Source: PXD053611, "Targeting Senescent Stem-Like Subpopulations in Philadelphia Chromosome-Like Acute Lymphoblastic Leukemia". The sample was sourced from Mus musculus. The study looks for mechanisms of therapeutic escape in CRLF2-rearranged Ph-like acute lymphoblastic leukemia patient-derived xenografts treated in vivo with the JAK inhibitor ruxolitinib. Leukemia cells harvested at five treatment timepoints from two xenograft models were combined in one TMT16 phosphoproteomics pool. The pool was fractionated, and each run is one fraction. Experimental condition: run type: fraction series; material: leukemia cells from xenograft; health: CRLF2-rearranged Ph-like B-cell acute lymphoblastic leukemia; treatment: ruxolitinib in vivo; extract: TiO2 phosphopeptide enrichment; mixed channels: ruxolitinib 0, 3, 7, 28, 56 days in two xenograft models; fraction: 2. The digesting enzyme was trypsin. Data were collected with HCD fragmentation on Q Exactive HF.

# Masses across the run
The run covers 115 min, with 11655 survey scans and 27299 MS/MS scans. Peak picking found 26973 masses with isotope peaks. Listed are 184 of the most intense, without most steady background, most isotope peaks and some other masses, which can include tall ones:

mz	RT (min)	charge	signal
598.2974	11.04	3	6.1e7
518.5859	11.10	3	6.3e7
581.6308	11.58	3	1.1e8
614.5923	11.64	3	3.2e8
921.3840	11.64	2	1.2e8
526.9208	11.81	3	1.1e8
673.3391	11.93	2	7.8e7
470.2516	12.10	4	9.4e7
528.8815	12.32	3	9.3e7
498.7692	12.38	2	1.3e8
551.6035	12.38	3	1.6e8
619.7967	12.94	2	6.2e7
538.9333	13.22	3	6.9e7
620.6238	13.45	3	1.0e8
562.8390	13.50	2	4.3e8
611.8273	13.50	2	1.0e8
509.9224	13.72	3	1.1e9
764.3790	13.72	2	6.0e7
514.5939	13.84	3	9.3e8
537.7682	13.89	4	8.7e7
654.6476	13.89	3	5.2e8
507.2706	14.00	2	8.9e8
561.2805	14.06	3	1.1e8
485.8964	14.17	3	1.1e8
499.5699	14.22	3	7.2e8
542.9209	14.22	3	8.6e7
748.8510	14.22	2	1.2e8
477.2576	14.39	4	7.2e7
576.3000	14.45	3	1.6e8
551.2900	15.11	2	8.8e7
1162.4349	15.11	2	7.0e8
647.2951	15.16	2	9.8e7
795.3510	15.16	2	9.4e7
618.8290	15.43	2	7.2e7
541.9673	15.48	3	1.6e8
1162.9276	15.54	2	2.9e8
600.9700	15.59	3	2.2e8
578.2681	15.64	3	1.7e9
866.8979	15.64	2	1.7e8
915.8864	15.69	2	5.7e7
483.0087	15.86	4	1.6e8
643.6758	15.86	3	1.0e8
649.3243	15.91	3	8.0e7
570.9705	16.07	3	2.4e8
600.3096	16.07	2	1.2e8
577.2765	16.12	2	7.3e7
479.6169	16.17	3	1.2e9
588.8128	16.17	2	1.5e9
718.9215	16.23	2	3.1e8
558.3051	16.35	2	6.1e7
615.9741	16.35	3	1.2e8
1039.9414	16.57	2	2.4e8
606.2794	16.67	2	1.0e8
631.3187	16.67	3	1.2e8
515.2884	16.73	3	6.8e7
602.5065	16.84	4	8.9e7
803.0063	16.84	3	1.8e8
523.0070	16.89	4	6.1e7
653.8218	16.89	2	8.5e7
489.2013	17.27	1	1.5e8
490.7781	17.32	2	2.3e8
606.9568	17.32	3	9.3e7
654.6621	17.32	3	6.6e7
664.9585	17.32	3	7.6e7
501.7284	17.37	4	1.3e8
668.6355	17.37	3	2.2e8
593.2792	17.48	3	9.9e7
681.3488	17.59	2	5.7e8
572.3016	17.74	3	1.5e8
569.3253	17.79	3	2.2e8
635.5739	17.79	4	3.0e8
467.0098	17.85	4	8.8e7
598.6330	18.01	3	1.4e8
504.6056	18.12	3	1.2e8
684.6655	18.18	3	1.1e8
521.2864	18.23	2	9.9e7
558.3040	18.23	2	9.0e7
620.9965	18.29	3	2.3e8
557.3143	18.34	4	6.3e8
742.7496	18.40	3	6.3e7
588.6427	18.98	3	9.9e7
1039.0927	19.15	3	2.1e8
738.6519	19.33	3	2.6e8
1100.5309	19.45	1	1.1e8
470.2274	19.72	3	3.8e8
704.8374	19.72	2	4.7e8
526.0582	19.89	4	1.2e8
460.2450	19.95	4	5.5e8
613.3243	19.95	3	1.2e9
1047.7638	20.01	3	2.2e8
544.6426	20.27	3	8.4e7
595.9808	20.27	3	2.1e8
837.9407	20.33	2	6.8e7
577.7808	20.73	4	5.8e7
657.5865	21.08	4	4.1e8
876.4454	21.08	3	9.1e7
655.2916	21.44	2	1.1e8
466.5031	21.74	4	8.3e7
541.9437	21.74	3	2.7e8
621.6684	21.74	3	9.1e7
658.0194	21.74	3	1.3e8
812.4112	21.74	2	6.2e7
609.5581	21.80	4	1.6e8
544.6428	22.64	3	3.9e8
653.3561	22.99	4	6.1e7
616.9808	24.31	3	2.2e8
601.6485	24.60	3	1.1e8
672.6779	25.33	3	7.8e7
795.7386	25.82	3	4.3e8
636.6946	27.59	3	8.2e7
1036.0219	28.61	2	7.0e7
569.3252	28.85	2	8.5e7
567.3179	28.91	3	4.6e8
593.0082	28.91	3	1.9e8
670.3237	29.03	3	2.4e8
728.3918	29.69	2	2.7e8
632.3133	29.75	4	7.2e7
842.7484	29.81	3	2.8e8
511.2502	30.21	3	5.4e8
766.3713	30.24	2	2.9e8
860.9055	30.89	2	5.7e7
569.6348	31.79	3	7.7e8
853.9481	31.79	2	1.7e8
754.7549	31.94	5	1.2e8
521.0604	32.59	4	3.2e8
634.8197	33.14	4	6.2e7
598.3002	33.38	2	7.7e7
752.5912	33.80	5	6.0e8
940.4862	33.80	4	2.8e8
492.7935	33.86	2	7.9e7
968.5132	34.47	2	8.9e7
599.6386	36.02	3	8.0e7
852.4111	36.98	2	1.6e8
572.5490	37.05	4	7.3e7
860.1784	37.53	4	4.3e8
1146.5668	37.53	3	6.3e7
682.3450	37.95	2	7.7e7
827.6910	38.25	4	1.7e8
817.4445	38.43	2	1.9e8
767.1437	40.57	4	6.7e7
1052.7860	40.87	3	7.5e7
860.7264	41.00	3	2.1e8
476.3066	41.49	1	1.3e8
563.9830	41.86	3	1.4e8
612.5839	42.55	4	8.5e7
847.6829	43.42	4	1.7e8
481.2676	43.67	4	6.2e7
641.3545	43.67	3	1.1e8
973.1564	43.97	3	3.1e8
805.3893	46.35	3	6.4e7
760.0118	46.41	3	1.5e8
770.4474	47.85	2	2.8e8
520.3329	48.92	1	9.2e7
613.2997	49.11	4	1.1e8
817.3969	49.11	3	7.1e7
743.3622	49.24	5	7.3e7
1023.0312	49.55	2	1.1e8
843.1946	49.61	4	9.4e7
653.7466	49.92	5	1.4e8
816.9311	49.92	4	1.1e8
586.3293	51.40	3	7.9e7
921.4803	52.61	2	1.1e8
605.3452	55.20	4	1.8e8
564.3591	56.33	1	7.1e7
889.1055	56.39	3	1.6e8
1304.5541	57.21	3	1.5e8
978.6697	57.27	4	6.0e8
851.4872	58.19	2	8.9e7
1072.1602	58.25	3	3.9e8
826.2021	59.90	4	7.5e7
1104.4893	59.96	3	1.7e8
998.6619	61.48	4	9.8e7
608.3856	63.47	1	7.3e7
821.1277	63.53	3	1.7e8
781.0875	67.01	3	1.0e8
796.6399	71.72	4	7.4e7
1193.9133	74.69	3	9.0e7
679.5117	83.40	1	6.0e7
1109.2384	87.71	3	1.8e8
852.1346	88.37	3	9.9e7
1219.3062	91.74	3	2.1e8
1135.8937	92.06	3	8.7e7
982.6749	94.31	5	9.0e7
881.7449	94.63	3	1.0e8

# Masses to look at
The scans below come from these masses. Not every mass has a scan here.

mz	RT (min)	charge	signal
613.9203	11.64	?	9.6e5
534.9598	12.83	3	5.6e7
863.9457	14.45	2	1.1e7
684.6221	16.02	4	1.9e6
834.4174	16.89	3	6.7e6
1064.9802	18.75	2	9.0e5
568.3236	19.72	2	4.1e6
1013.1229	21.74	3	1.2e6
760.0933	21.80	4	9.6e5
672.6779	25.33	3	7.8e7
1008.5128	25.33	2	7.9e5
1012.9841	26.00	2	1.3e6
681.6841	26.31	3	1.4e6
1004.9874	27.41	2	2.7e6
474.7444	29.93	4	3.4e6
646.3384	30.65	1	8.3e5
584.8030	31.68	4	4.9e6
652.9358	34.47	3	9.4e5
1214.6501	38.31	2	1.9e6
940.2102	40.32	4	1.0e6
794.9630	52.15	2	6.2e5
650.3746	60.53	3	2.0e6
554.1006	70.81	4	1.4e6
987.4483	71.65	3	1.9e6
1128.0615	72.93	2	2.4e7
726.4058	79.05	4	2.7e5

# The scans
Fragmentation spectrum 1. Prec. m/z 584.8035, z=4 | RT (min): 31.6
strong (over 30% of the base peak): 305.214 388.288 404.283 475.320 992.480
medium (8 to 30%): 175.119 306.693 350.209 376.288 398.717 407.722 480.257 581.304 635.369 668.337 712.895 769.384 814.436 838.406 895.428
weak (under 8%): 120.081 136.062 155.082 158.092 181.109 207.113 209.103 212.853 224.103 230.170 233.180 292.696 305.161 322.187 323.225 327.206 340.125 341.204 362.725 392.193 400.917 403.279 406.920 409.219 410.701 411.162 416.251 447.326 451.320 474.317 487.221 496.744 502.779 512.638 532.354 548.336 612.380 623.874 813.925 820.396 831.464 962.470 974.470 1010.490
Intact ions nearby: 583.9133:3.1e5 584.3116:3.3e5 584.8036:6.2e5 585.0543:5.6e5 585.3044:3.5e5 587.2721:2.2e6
Putative peptide: [TMTpro]-VAHSDK[TMTpro]PGSTS[Phospho]AVSFR picked at isotope +2, 0.35 / [TMTpro]-VAHSDK[TMTpro]PGS[Phospho]TSAVSFR picked at isotope +2, 0.20 / [TMTpro]-VAHSDK[TMTpro]PGST[Phospho]SAVSFR picked at isotope +2, 0.20
Same sequence; the site is what is uncertain.
Marked peaks, assuming the first:
ion	m/z
y1+	175.12
y2+	322.19
y3+	409.22
b1+	404.28
b2+	475.32
b3+	612.38
b3++	306.69
b4++	350.21
b5+	814.44
b5++	407.72
b6++	623.87
b6+++	416.25
y1-NH3+	158.09
y2-NH3+	305.16
y3-NH3+	392.19
b4-H2O++	341.20
b5-H2O++	398.72
a1+	376.29
a2+	447.33
int. PG	155.08
int. AH-CO	181.11
int. AH	209.10
int. HSD	340.13
int. AHSD	411.16
int. DK[TMTpro]	548.34
int. SDK[TMTpro]	635.37
imm(F)	120.08
tag ion	305.21

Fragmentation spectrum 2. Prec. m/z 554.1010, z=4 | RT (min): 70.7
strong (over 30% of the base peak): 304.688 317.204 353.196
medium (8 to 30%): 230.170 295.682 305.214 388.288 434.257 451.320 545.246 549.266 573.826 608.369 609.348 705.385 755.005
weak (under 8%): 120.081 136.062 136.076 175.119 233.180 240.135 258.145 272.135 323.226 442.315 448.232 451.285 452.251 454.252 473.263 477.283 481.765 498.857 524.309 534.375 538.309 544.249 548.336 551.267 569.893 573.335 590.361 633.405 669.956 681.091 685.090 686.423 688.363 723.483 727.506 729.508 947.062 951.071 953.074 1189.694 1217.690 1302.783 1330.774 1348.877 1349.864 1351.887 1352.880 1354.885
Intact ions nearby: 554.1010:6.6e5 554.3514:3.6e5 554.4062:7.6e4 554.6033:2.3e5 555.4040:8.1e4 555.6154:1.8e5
Putative peptide: [TMTpro]-EK[TMTpro]IS[Phospho]ALK[TMTpro]K[TMTpro], 0.98
Marked peaks:
ion	m/z
y1+	451.32
y2++	442.32
y3++	498.86
y4++	534.38
b1+	434.26
b4++	573.83
b5+	1217.69
b5++	609.35
b6+	1330.77
tag ion	305.21

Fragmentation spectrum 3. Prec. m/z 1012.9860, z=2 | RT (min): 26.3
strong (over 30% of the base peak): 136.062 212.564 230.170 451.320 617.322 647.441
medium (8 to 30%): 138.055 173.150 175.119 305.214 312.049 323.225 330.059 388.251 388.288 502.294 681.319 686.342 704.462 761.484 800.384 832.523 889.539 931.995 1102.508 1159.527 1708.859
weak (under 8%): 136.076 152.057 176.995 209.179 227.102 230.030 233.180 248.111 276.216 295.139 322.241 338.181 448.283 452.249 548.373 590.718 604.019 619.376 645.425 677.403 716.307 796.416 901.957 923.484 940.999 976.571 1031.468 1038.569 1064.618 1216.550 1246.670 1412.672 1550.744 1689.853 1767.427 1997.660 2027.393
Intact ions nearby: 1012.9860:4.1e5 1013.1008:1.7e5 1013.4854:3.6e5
Putative peptide: [TMTpro]-M[Oxidation]NDS[Phospho]NSSGAGGPVK[TMTpro], 0.60 / [TMTpro]-M[Oxidation]NDSNS[Phospho]SGAGGPVK[TMTpro], 0.40
Same sequence; the site is what is uncertain.
Marked peaks, assuming the first:
ion	m/z
y1+	451.32
y3+	647.44
y4+	704.46
y5+	761.48
y6+	832.52
y7+	889.54
y8+	976.57
b1+	452.25
b3+	681.32
y11-H3PO4+	1246.67
b2-CH4SO+	502.29
b3-CH4SO+	617.32
tag ion	305.21

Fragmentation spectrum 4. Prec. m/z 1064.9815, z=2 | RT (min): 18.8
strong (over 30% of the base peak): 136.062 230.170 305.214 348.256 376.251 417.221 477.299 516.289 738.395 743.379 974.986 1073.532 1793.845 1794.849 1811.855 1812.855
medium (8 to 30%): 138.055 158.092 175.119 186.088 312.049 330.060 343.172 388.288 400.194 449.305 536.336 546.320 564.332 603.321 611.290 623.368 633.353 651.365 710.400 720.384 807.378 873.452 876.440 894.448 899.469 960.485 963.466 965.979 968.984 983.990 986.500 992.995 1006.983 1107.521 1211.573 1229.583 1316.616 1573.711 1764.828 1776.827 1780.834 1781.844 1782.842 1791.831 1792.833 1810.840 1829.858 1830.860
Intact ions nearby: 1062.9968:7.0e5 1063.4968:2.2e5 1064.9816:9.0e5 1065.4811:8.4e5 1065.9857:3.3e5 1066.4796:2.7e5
Putative peptide: [TMTpro]-ATSSSS[Phospho]SSSGVGM[Oxidation]SVGQGR, 0.30 / [TMTpro]-ATSSSSS[Phospho]SSGVGM[Oxidation]SVGQGR, 0.25 / [TMTpro]-ATSSSSSSS[Phospho]GVGM[Oxidation]SVGQGR, 0.25 / [TMTpro]-ATSSSSSS[Phospho]SGVGM[Oxidation]SVGQGR, 0.15
Same sequence; the site is what is uncertain.
Marked peaks, assuming the first:
ion	m/z
y1+	175.12
y4+	417.22
y5+	516.29
y6+	603.32
y8+	807.38
y10+	963.47
b1+	376.25
b2+	477.30
b3+	564.33
b4+	651.37
b5+	738.40
y1-NH3+	158.09
y3-NH3+	343.17
y4-NH3+	400.19
y8-CH4SO+	743.38
y10-CH4SO+	899.47
y11-CH4SO+	986.50
y12-CH4SO+	1073.53
b3-H2O+	546.32
b4-H2O+	633.35
b5-H2O+	720.38
b7-H3PO4+	894.45
a1+	348.26
a2+	449.31
a3+	536.34
a4+	623.37
a5+	710.40
tag ion	305.21

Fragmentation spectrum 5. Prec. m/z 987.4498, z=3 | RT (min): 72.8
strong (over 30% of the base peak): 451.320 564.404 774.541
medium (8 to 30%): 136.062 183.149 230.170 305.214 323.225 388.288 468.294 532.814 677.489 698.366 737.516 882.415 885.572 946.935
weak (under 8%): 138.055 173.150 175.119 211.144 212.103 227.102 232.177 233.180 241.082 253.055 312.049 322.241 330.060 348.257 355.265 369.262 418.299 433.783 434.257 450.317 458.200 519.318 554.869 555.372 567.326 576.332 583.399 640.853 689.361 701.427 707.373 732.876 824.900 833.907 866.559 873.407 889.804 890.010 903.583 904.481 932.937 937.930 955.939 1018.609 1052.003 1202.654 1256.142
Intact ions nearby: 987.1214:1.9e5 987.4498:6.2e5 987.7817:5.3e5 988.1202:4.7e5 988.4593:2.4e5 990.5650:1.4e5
Putative peptide: [TMTpro]-K[TMTpro]ES[Phospho]ESEDS[Phospho]S[Phospho]DDEPLIK[TMTpro], 0.98
Marked peaks:
ion	m/z
y1+	451.32
y2+	564.40
y3+	677.49
y4+	774.54
y5+	903.58
y6+	1018.61
y7++	567.33
b1+	737.52
b1++	369.26
b2+	866.56
b2++	433.78
y5-H2O+	885.57
y8-H3PO4+	1202.65
b3-H3PO4++	468.29
b4-H3PO4++	532.81
b5-H3PO4++	576.33
b6-H3PO4++	640.85
b7-H3PO4++	698.37
int. PL-CO	183.15
int. PL	211.14
int. EP	227.10
tag ion	305.21

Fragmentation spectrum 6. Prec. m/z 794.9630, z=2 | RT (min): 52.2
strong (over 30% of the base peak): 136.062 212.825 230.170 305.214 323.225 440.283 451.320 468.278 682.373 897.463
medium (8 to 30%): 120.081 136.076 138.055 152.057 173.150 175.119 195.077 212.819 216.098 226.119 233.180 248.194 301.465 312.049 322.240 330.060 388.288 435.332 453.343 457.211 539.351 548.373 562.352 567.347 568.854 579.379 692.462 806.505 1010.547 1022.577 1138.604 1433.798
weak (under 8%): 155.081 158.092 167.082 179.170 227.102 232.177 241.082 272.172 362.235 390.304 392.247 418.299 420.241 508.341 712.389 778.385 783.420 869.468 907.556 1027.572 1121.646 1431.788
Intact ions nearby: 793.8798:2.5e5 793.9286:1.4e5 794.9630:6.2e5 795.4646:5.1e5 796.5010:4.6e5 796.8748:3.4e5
Putative peptide: [TMTpro]-YVDTNLQK[TMTpro], 0.99
Marked peaks:
ion	m/z
y1+	451.32
y2+	579.38
y3+	692.46
y4+	806.51
y5+	907.56
y6+	1022.58
y7+	1121.65
b1+	468.28
b2+	567.35
b3+	682.37
b4+	783.42
b5+	897.46
b6+	1010.55
b7+	1138.60
y2-NH3+	562.35
a1+	440.28
a2+	539.35
a5+	869.47
int. TN	216.10
imm(Y)	136.08
tag ion	305.21

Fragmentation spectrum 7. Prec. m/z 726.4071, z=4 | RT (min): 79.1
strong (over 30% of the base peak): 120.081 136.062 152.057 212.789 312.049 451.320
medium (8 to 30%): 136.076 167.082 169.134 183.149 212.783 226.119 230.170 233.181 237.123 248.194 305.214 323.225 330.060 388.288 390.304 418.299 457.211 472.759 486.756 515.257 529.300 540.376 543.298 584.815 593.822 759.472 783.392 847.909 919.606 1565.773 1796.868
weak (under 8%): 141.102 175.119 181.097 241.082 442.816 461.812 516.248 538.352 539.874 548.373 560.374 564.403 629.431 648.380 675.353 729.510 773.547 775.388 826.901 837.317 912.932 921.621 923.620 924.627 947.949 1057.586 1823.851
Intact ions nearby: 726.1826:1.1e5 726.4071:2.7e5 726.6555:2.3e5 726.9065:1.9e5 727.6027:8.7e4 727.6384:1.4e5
Putative peptide: [TMTpro]-RGFC[Carbamidomethyl]FITYTDEEPVK[TMTpro]K[TMTpro], 0.99
Marked peaks:
ion	m/z
y1+	451.32
y4++	540.38
b5++	486.76
b6++	543.30
b7++	593.82
b8++	675.35
b10+	1565.77
b10++	783.39
b11++	847.91
b12+	1823.85
b3-NH3+	648.38
b7-H2O++	584.82
int. PVK[TMTpro]	629.43
imm(F)	120.08
imm(Y)	136.08
tag ion	305.21

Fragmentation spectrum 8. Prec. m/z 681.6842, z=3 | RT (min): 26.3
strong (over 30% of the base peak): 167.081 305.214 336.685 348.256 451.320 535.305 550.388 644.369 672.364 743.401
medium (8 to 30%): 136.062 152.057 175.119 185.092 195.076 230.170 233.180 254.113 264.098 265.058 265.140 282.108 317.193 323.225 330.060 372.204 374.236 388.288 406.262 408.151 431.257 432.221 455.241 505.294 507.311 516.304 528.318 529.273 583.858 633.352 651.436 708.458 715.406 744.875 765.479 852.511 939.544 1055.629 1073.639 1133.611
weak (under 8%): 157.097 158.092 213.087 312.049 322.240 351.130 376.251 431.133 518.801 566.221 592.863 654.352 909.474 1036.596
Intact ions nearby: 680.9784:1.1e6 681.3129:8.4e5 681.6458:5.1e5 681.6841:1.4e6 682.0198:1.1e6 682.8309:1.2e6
Putative peptide: [TMTpro]-TEHAPS[Phospho]PSSGGTVK[TMTpro], 0.99
Marked peaks:
ion	m/z
y1+	451.32
y2+	550.39
y3+	651.44
y4+	708.46
y5+	765.48
y6+	852.51
y7+	939.54
y8+	1036.60
y8++	518.80
b1+	406.26
b2+	535.31
b3+	672.36
b3++	336.69
b4+	743.40
b4++	372.20
y5-H2O++	374.24
b3-H2O+	654.35
b6-H3PO4+	909.47
b6-H3PO4++	455.24
a2+	507.31
a3+	644.37
a4+	715.41
int. PS-CO	157.10
int. PS-H2O	167.08
int. PS	185.09
int. PS[Phospho]	265.06
tag ion	305.21

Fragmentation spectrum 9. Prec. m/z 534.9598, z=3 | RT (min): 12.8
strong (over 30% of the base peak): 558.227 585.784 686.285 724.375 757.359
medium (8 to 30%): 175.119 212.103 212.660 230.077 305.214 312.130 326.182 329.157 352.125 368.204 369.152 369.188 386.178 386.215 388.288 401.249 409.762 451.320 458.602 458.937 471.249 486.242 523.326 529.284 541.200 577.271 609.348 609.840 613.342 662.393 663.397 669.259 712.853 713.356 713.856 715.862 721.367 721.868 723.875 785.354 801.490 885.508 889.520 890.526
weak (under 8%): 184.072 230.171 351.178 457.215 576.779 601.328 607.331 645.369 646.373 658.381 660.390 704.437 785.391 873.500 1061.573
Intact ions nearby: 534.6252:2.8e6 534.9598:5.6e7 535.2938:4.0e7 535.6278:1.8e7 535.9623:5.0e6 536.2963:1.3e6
Putative peptide: NDRGDQVPNRK[TMTpro], 0.99
Marked peaks:
ion	m/z
y1+	451.32
y4++	409.76
y6++	523.33
y8++	609.35
y9+++	458.60
b2+	230.08
b3+	386.18
b5+	558.23
b6+	686.29
b7+	785.35
b10++	576.78
y3-NH3+	704.44
y4-NH3+	801.49
y4-NH3++	401.25
b3-NH3+	369.15
b5-NH3+	541.20
b6-NH3+	669.26
a7+	757.36
precursor-NH3+++	529.28
int. DRG	329.16
int. PNR	368.20
int. RGDQ	457.22
tag ion	305.21
y9+++ 13C	458.94

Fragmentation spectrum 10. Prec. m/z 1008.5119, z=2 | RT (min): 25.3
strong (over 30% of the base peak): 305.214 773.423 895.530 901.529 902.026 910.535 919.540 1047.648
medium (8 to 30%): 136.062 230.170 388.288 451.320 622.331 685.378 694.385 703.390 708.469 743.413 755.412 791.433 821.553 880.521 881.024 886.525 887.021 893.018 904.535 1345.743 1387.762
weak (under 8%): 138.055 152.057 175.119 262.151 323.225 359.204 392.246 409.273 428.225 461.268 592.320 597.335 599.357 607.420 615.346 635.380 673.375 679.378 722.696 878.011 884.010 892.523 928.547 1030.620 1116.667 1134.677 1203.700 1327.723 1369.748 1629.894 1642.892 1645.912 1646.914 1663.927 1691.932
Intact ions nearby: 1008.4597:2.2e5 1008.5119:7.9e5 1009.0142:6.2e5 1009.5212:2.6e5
Putative peptide: [TMTpro]-SS[Phospho]RSS[Phospho]PELTRK[TMTpro], 0.35 / [TMTpro]-SS[Phospho]RS[Phospho]SPELTRK[TMTpro], 0.30 / [TMTpro]-SSRS[Phospho]S[Phospho]PELTRK[TMTpro], 0.25
Same sequence; the site is what is uncertain.
Marked peaks, assuming the first:
ion	m/z
y1+	451.32
y2+	607.42
y3+	708.47
y4+	821.55
y6+	1047.65
b1+	392.25
y6-NH3+	1030.62
y7-H3PO4+	1116.67
y8-H3PO4+	1203.70
b2-H3PO4+	461.27
tag ion	305.21

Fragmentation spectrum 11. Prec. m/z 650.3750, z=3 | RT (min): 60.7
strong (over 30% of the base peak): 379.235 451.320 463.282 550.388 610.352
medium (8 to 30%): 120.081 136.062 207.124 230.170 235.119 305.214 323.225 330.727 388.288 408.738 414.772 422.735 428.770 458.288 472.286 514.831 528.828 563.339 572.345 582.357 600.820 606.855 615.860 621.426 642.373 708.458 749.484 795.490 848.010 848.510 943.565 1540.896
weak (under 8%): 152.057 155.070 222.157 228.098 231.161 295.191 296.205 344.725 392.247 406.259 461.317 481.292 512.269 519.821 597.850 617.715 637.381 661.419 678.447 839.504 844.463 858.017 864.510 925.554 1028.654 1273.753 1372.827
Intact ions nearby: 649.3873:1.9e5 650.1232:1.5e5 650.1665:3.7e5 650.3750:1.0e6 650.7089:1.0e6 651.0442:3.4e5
Putative peptide: [TMTpro]-SAFPHLQDAQVK[TMTpro], 0.99
Marked peaks:
ion	m/z
y1+	451.32
y2+	550.39
y3+	678.45
y4+	749.48
y5+	864.51
b1+	392.25
b2+	463.28
b3+	610.35
b5+	844.46
b5++	422.74
b8++	600.82
y3-NH3+	661.42
a3+	582.36
imm(F)	120.08
tag ion	305.21

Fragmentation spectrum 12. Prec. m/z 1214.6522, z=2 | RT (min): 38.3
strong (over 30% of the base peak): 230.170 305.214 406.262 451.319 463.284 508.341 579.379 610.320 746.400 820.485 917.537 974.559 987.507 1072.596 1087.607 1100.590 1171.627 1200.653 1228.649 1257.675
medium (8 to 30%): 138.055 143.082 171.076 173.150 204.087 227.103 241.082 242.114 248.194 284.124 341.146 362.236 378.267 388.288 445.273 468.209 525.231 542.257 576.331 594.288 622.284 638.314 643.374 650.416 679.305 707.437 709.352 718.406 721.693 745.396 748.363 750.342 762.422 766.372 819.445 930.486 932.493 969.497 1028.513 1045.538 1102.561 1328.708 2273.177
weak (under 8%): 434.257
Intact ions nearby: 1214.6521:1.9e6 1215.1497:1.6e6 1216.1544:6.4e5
Putative peptide: [TMTpro]-TGP[Oxidation]P[Oxidation]GPSGIAGP[Oxidation]P[Oxidation]GPP[Oxidation]GAAGK[TMTpro], 0.75
Marked peaks:
ion	m/z
y1+	451.32
y2+	508.34
y3+	579.38
y4+	650.42
y5+	707.44
y6+	820.49
y7+	917.54
y8+	974.56
y9+	1087.61
y10+	1200.65
y11+	1257.68
y12+	1328.71
b1+	406.26
b2+	463.28
b3+	576.33
b5+	746.40
b7+	930.49
b8+	987.51
b9+	1100.59
b10+	1171.63
b11+	1228.65
b2-H2O+	445.27
b8-H2O+	969.50
a1+	378.27
a5+	718.41
a9+	1072.60
int. AA	143.08
int. GP[Oxidation]	171.08
int. P[Oxidation]P[Oxidation]	227.10
int. GPS	242.11
int. GP[Oxidation]P[Oxidation]	284.12
int. GP[Oxidation]P[Oxidation]G	341.15
int. P[Oxidation]P[Oxidation]GPS	468.21
int. P[Oxidation]P[Oxidation]GPSG	525.23
tag ion	305.21

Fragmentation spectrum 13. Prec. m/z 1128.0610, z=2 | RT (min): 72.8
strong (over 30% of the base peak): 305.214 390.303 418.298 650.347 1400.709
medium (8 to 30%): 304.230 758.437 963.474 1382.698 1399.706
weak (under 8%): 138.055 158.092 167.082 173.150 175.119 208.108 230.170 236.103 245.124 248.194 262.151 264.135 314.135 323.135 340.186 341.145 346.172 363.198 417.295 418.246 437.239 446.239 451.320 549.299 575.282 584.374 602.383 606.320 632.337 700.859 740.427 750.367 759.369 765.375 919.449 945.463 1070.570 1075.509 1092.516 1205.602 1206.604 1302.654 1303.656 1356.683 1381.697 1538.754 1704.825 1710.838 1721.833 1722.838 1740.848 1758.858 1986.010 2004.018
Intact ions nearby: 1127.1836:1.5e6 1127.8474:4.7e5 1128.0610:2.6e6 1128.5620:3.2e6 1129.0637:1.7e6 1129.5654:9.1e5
Putative peptide: [TMTpro]-LPSSS[Phospho]PPLEPTDTSVTSR, 0.80 / [TMTpro]-LPSS[Phospho]SPPLEPTDTSVTSR, 0.15
Same sequence; the site is what is uncertain.
Marked peaks, assuming the first:
ion	m/z
y1+	175.12
y2+	262.15
y3+	363.20
y5+	549.30
y6+	650.35
y7+	765.38
y9+	963.47
y10+	1092.52
y11+	1205.60
y12+	1302.65
y13+	1399.71
b1+	418.30
b3+	602.38
y1-NH3+	158.09
y2-NH3+	245.12
y3-NH3+	346.17
y6-H2O+	632.34
y9-H2O+	945.46
y13-H2O+	1381.70
b3-H2O+	584.37
b5-H3PO4+	758.44
a1+	390.30
int. PTD	314.14
int. PLE	340.19
int. PPLE	437.24
tag ion	305.21
y11+ 13C	1206.60
y12+ 13C	1303.66

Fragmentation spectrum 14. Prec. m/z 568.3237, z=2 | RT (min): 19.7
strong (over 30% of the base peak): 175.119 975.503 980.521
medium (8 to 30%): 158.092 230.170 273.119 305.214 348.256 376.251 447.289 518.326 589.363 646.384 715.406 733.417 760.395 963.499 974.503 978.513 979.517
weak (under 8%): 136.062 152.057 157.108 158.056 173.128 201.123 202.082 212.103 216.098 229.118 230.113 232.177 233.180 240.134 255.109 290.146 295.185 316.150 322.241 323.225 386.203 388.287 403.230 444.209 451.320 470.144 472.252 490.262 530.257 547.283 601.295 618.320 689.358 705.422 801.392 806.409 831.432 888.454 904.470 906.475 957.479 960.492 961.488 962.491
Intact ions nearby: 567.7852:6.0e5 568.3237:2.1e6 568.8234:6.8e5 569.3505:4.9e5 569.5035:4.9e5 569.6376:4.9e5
Putative peptide: [TMTpro]-AAAAGSLDR, 0.99
Marked peaks:
ion	m/z
y1+	175.12
y2+	290.15
y3+	403.23
y4+	490.26
y5+	547.28
y6+	618.32
y7+	689.36
y8+	760.40
b1+	376.25
b2+	447.29
b3+	518.33
b4+	589.36
b5+	646.38
b6+	733.42
y1-H2O+	157.11
y1-NH3+	158.09
y2-NH3+	273.12
y3-NH3+	386.20
y4-H2O+	472.25
y5-NH3+	530.26
y6-NH3+	601.30
b6-H2O+	715.41
a1+	348.26
a6+	705.42
int. SL-CO	173.13
int. SL	201.12
int. AGS	216.10
int. LD	229.12
int. SLD	316.15
tag ion	305.21

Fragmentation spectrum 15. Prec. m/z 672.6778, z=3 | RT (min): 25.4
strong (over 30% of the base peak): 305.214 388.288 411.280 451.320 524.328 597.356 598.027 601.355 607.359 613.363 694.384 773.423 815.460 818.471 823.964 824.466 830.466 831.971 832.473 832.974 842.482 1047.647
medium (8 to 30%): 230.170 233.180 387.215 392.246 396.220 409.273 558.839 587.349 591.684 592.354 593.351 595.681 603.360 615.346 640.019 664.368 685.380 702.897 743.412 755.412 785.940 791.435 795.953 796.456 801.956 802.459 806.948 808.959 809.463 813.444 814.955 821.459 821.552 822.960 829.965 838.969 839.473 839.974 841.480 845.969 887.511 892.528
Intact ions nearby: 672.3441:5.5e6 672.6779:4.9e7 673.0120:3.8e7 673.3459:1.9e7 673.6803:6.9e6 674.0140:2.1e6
Putative peptide: [TMTpro]-SS[Phospho]RSS[Phospho]PELTRK[TMTpro], 0.55 / [TMTpro]-SSRS[Phospho]S[Phospho]PELTRK[TMTpro], 0.25
Same sequence; the site is what is uncertain.
Marked peaks, assuming the first:
ion	m/z
y1+	451.32
y4+	821.55
y4++	411.28
y6+	1047.65
y6++	524.33
b1+	392.25
y7-H3PO4++	558.84
precursor-H3PO4+++	640.02
tag ion	305.21

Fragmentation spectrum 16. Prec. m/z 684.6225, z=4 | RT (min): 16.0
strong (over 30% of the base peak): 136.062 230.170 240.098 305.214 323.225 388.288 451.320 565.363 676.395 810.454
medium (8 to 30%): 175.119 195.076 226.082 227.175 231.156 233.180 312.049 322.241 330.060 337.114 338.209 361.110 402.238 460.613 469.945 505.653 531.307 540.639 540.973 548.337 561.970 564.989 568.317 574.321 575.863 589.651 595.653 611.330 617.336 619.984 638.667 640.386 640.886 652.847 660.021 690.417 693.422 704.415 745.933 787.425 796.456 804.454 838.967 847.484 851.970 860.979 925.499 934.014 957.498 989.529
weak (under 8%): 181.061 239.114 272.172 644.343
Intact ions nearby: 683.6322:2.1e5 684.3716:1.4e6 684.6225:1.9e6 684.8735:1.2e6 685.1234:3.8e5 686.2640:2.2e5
Putative peptide: [TMTpro]-RK[TMTpro]QEEQM[Oxidation]ETEQQNK[TMTpro] picked at isotope +1, 0.99
Marked peaks:
ion	m/z
y1+	451.32
y2+	565.36
y3+	693.42
b4++	575.86
b5++	640.39
b6++	704.42
b6+++	469.95
b8+++	561.97
b9+++	595.65
b10++	957.50
b10+++	638.67
y2-NH3+	548.34
y3-NH3+	676.40
y4-NH3+	804.45
tag ion	305.21
b5++ 13C	640.89

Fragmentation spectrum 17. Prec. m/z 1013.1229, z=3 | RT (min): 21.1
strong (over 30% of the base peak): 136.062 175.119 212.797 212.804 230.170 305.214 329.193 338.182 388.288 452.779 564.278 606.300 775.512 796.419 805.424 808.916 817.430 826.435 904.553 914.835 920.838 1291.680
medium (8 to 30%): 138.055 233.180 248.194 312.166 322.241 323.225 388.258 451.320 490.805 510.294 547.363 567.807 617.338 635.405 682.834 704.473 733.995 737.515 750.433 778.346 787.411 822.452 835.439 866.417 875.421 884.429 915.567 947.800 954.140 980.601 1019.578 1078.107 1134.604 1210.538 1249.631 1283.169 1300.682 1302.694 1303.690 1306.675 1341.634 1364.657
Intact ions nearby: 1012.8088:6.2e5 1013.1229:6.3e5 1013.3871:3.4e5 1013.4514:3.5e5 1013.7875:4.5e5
Putative peptide: [TMTpro]-K[TMTpro]QES[Phospho]S[Phospho]DDDDDDDEAPK[TMTpro]R, 0.99
Marked peaks:
ion	m/z
y1+	175.12
y3+	704.47
y4+	775.51
y4++	388.26
y5+	904.55
y5++	452.78
y6+	1019.58
y6++	510.29
y7+	1134.60
y7++	567.81
y8+	1249.63
y9+	1364.66
y9++	682.83
b1+	737.52
tag ion	305.21

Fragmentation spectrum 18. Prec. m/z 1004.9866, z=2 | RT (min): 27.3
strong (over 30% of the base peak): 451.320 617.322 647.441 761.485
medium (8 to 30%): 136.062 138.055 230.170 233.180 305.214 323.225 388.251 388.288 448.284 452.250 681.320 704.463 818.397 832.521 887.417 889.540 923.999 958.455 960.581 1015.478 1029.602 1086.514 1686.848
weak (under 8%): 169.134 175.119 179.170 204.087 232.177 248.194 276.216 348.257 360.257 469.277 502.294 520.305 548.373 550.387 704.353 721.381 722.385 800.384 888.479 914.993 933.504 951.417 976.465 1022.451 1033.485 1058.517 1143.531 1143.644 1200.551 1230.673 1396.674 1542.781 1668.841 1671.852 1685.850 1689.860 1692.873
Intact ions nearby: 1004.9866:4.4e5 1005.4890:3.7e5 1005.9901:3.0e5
Putative peptide: [TMTpro]-MNDS[Phospho]NSSGAGGPVK[TMTpro], 0.50 / [TMTpro]-MNDSNS[Phospho]SGAGGPVK[TMTpro], 0.30 / [TMTpro]-MNDSNSS[Phospho]GAGGPVK[TMTpro], 0.15
Same sequence; the site is what is uncertain.
Marked peaks, assuming the first:
ion	m/z
y1+	451.32
y2+	550.39
y3+	647.44
y4+	704.46
y5+	761.49
y6+	832.52
y7+	889.54
b7-H3PO4+	1022.45
tag ion	305.21

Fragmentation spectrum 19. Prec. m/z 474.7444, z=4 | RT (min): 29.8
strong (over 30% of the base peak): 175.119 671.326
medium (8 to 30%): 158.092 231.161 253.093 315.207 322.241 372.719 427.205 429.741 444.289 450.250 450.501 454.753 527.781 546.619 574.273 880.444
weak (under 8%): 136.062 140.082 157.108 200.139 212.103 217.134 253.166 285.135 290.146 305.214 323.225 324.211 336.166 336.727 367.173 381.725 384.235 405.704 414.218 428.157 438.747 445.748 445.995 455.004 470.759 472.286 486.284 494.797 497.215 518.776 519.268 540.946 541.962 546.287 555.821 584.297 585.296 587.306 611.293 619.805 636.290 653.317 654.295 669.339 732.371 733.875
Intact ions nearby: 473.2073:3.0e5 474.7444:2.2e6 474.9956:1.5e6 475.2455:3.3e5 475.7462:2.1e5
Putative peptide: [TMTpro]-RVS[Phospho]DNLRPFHDR, 0.99
Marked peaks:
ion	m/z
y1+	175.12
y2+	290.15
y3+	427.21
y4+	574.27
y5+	671.33
y5++	336.17
y6++	414.22
y7++	470.76
y8++	527.78
y9++	585.30
b1++	231.16
y1-H2O+	157.11
y1-NH3+	158.09
y5-H2O+	653.32
y5-NH3+	654.30
y6-NH3++	405.70
y8-H2O++	518.78
y8-NH3++	519.27
y10-H3PO4++	619.81
y11-H3PO4++	669.34
b3-H3PO4++	315.21
b4-H3PO4++	372.72
b5-H3PO4++	429.74
b6-H3PO4++	486.28
precursor-H3PO4++++	450.25
int. HD	253.09
int. FH	285.14
int. NLR	384.24
int. PFHD	497.22
tag ion	305.21
precursor-H3PO4++++ 13C	450.50

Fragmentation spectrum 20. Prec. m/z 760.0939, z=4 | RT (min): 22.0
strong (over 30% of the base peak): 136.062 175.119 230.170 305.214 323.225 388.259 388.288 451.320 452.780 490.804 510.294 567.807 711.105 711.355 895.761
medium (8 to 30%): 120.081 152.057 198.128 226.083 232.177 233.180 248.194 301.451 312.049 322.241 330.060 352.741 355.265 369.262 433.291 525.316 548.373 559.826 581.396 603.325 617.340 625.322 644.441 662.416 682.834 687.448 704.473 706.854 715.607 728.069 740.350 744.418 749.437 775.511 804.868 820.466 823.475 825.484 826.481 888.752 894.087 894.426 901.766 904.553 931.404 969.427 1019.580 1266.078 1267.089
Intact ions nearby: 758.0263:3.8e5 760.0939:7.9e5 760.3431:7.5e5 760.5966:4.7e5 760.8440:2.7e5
Same neutral mass as scan 17, at another charge. Shared peaks include that scan's y4+, y4++, y5+, y5++, y6+, y6++, y7++ and y9++.
Putative peptide: [TMTpro]-K[TMTpro]QES[Phospho]S[Phospho]DDDDDDDEAPK[TMTpro]R, 0.99
Marked peaks:
ion	m/z
y1+	175.12
y3+	704.47
y3++	352.74
y4+	775.51
y4++	388.26
y5+	904.55
y5++	452.78
y6+	1019.58
y6++	510.29
y7++	567.81
y8++	625.32
y9++	682.83
y10++	740.35
b1++	369.26
b2++	433.29
y3-NH3+	687.45
tag ion	305.21

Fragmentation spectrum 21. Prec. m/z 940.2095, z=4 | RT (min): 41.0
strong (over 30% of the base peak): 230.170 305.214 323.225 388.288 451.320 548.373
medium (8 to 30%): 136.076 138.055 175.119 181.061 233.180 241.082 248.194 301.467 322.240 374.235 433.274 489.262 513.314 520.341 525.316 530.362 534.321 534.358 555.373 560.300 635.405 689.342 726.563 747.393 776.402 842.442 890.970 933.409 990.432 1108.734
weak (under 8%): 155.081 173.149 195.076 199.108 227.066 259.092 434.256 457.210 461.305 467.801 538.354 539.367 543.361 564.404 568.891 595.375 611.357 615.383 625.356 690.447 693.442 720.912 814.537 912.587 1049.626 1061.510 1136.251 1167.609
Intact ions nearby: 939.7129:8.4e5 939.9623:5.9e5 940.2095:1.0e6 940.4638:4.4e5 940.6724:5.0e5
Putative peptide: unidentified

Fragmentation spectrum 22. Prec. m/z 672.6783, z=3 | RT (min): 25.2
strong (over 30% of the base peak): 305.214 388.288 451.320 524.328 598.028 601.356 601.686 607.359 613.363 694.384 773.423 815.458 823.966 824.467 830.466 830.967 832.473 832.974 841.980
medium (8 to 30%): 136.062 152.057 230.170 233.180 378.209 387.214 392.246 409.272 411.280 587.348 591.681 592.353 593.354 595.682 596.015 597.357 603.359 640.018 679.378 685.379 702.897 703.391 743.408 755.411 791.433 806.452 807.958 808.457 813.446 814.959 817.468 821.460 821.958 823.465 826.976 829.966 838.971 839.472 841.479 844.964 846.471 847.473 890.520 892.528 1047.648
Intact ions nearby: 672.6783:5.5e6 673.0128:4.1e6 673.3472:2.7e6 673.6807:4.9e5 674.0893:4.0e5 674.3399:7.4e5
Putative peptide: [TMTpro]-SS[Phospho]RSS[Phospho]PELTRK[TMTpro], 0.55 / [TMTpro]-SSRS[Phospho]S[Phospho]PELTRK[TMTpro], 0.20 / [TMTpro]-SS[Phospho]RS[Phospho]SPELTRK[TMTpro], 0.10
Same sequence; the site is what is uncertain.
Marked peaks, assuming the first:
ion	m/z
y1+	451.32
y4++	411.28
y6+	1047.65
y6++	524.33
b1+	392.25
precursor-H3PO4+++	640.02
tag ion	305.21

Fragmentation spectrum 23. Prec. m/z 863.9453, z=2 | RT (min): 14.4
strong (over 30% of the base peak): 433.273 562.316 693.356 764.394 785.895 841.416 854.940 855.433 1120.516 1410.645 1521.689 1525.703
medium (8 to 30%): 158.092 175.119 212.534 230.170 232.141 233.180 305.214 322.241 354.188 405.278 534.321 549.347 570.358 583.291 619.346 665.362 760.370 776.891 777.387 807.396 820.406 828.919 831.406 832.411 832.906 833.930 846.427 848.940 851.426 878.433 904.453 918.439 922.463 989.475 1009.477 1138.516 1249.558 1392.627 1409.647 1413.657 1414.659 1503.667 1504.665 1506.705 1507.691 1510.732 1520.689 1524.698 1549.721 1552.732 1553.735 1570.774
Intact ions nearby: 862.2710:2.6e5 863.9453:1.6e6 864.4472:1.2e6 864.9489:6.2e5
Putative peptide: [TMTpro]-QEMASASSSQR[Dimethyl]GR, 0.80
Marked peaks:
ion	m/z
y1+	175.12
y2+	232.14
y11++	583.29
b1+	433.27
b2+	562.32
b3+	693.36
b4+	764.39
b5+	851.43
b6+	922.46
b12++	776.89
y1-NH3+	158.09
b6-H2O+	904.45
a1+	405.28
a2+	534.32
a3+	665.36
precursor-H2O++	854.94
precursor-NH3++	855.43
tag ion	305.21
b12++ 13C	777.39

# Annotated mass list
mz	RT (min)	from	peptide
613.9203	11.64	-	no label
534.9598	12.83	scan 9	NDRGDQVPNRK[TMTpro]
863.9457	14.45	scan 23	[TMTpro]-QEMASASSSQR[Dimethyl]GR (uncertain)
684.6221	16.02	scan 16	[TMTpro]-RK[TMTpro]QEEQM[Oxidation]ETEQQNK[TMTpro] picked at isotope +1
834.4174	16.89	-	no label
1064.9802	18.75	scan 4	[TMTpro]-ATSSSS[Phospho]SSSGVGM[Oxidation]SVGQGR (site uncertain)
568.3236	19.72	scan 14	[TMTpro]-AAAAGSLDR
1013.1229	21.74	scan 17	[TMTpro]-K[TMTpro]QES[Phospho]S[Phospho]DDDDDDDEAPK[TMTpro]R
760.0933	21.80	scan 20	[TMTpro]-K[TMTpro]QES[Phospho]S[Phospho]DDDDDDDEAPK[TMTpro]R
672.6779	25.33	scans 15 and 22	[TMTpro]-SS[Phospho]RSS[Phospho]PELTRK[TMTpro] (site uncertain)
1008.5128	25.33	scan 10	[TMTpro]-SS[Phospho]RSS[Phospho]PELTRK[TMTpro] (site uncertain)
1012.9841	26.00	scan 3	[TMTpro]-M[Oxidation]NDS[Phospho]NSSGAGGPVK[TMTpro] (site uncertain)
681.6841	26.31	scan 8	[TMTpro]-TEHAPS[Phospho]PSSGGTVK[TMTpro]
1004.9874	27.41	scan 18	[TMTpro]-MNDS[Phospho]NSSGAGGPVK[TMTpro] (site uncertain)
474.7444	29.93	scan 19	[TMTpro]-RVS[Phospho]DNLRPFHDR
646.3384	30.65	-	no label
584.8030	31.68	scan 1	[TMTpro]-VAHSDK[TMTpro]PGSTS[Phospho]AVSFR picked at isotope +2 (only a guess)
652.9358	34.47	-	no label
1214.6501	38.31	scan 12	[TMTpro]-TGP[Oxidation]P[Oxidation]GPSGIAGP[Oxidation]P[Oxidation]GPP[Oxidation]GAAGK[TMTpro] (uncertain)
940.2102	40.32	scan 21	no label
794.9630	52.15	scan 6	[TMTpro]-YVDTNLQK[TMTpro]
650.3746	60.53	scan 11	[TMTpro]-SAFPHLQDAQVK[TMTpro]
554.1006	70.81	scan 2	[TMTpro]-EK[TMTpro]IS[Phospho]ALK[TMTpro]K[TMTpro]
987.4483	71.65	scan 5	[TMTpro]-K[TMTpro]ES[Phospho]ESEDS[Phospho]S[Phospho]DDEPLIK[TMTpro]
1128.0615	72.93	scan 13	[TMTpro]-LPSSS[Phospho]PPLEPTDTSVTSR (site uncertain)
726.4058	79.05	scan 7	[TMTpro]-RGFC[Carbamidomethyl]FITYTDEEPVK[TMTpro]K[TMTpro]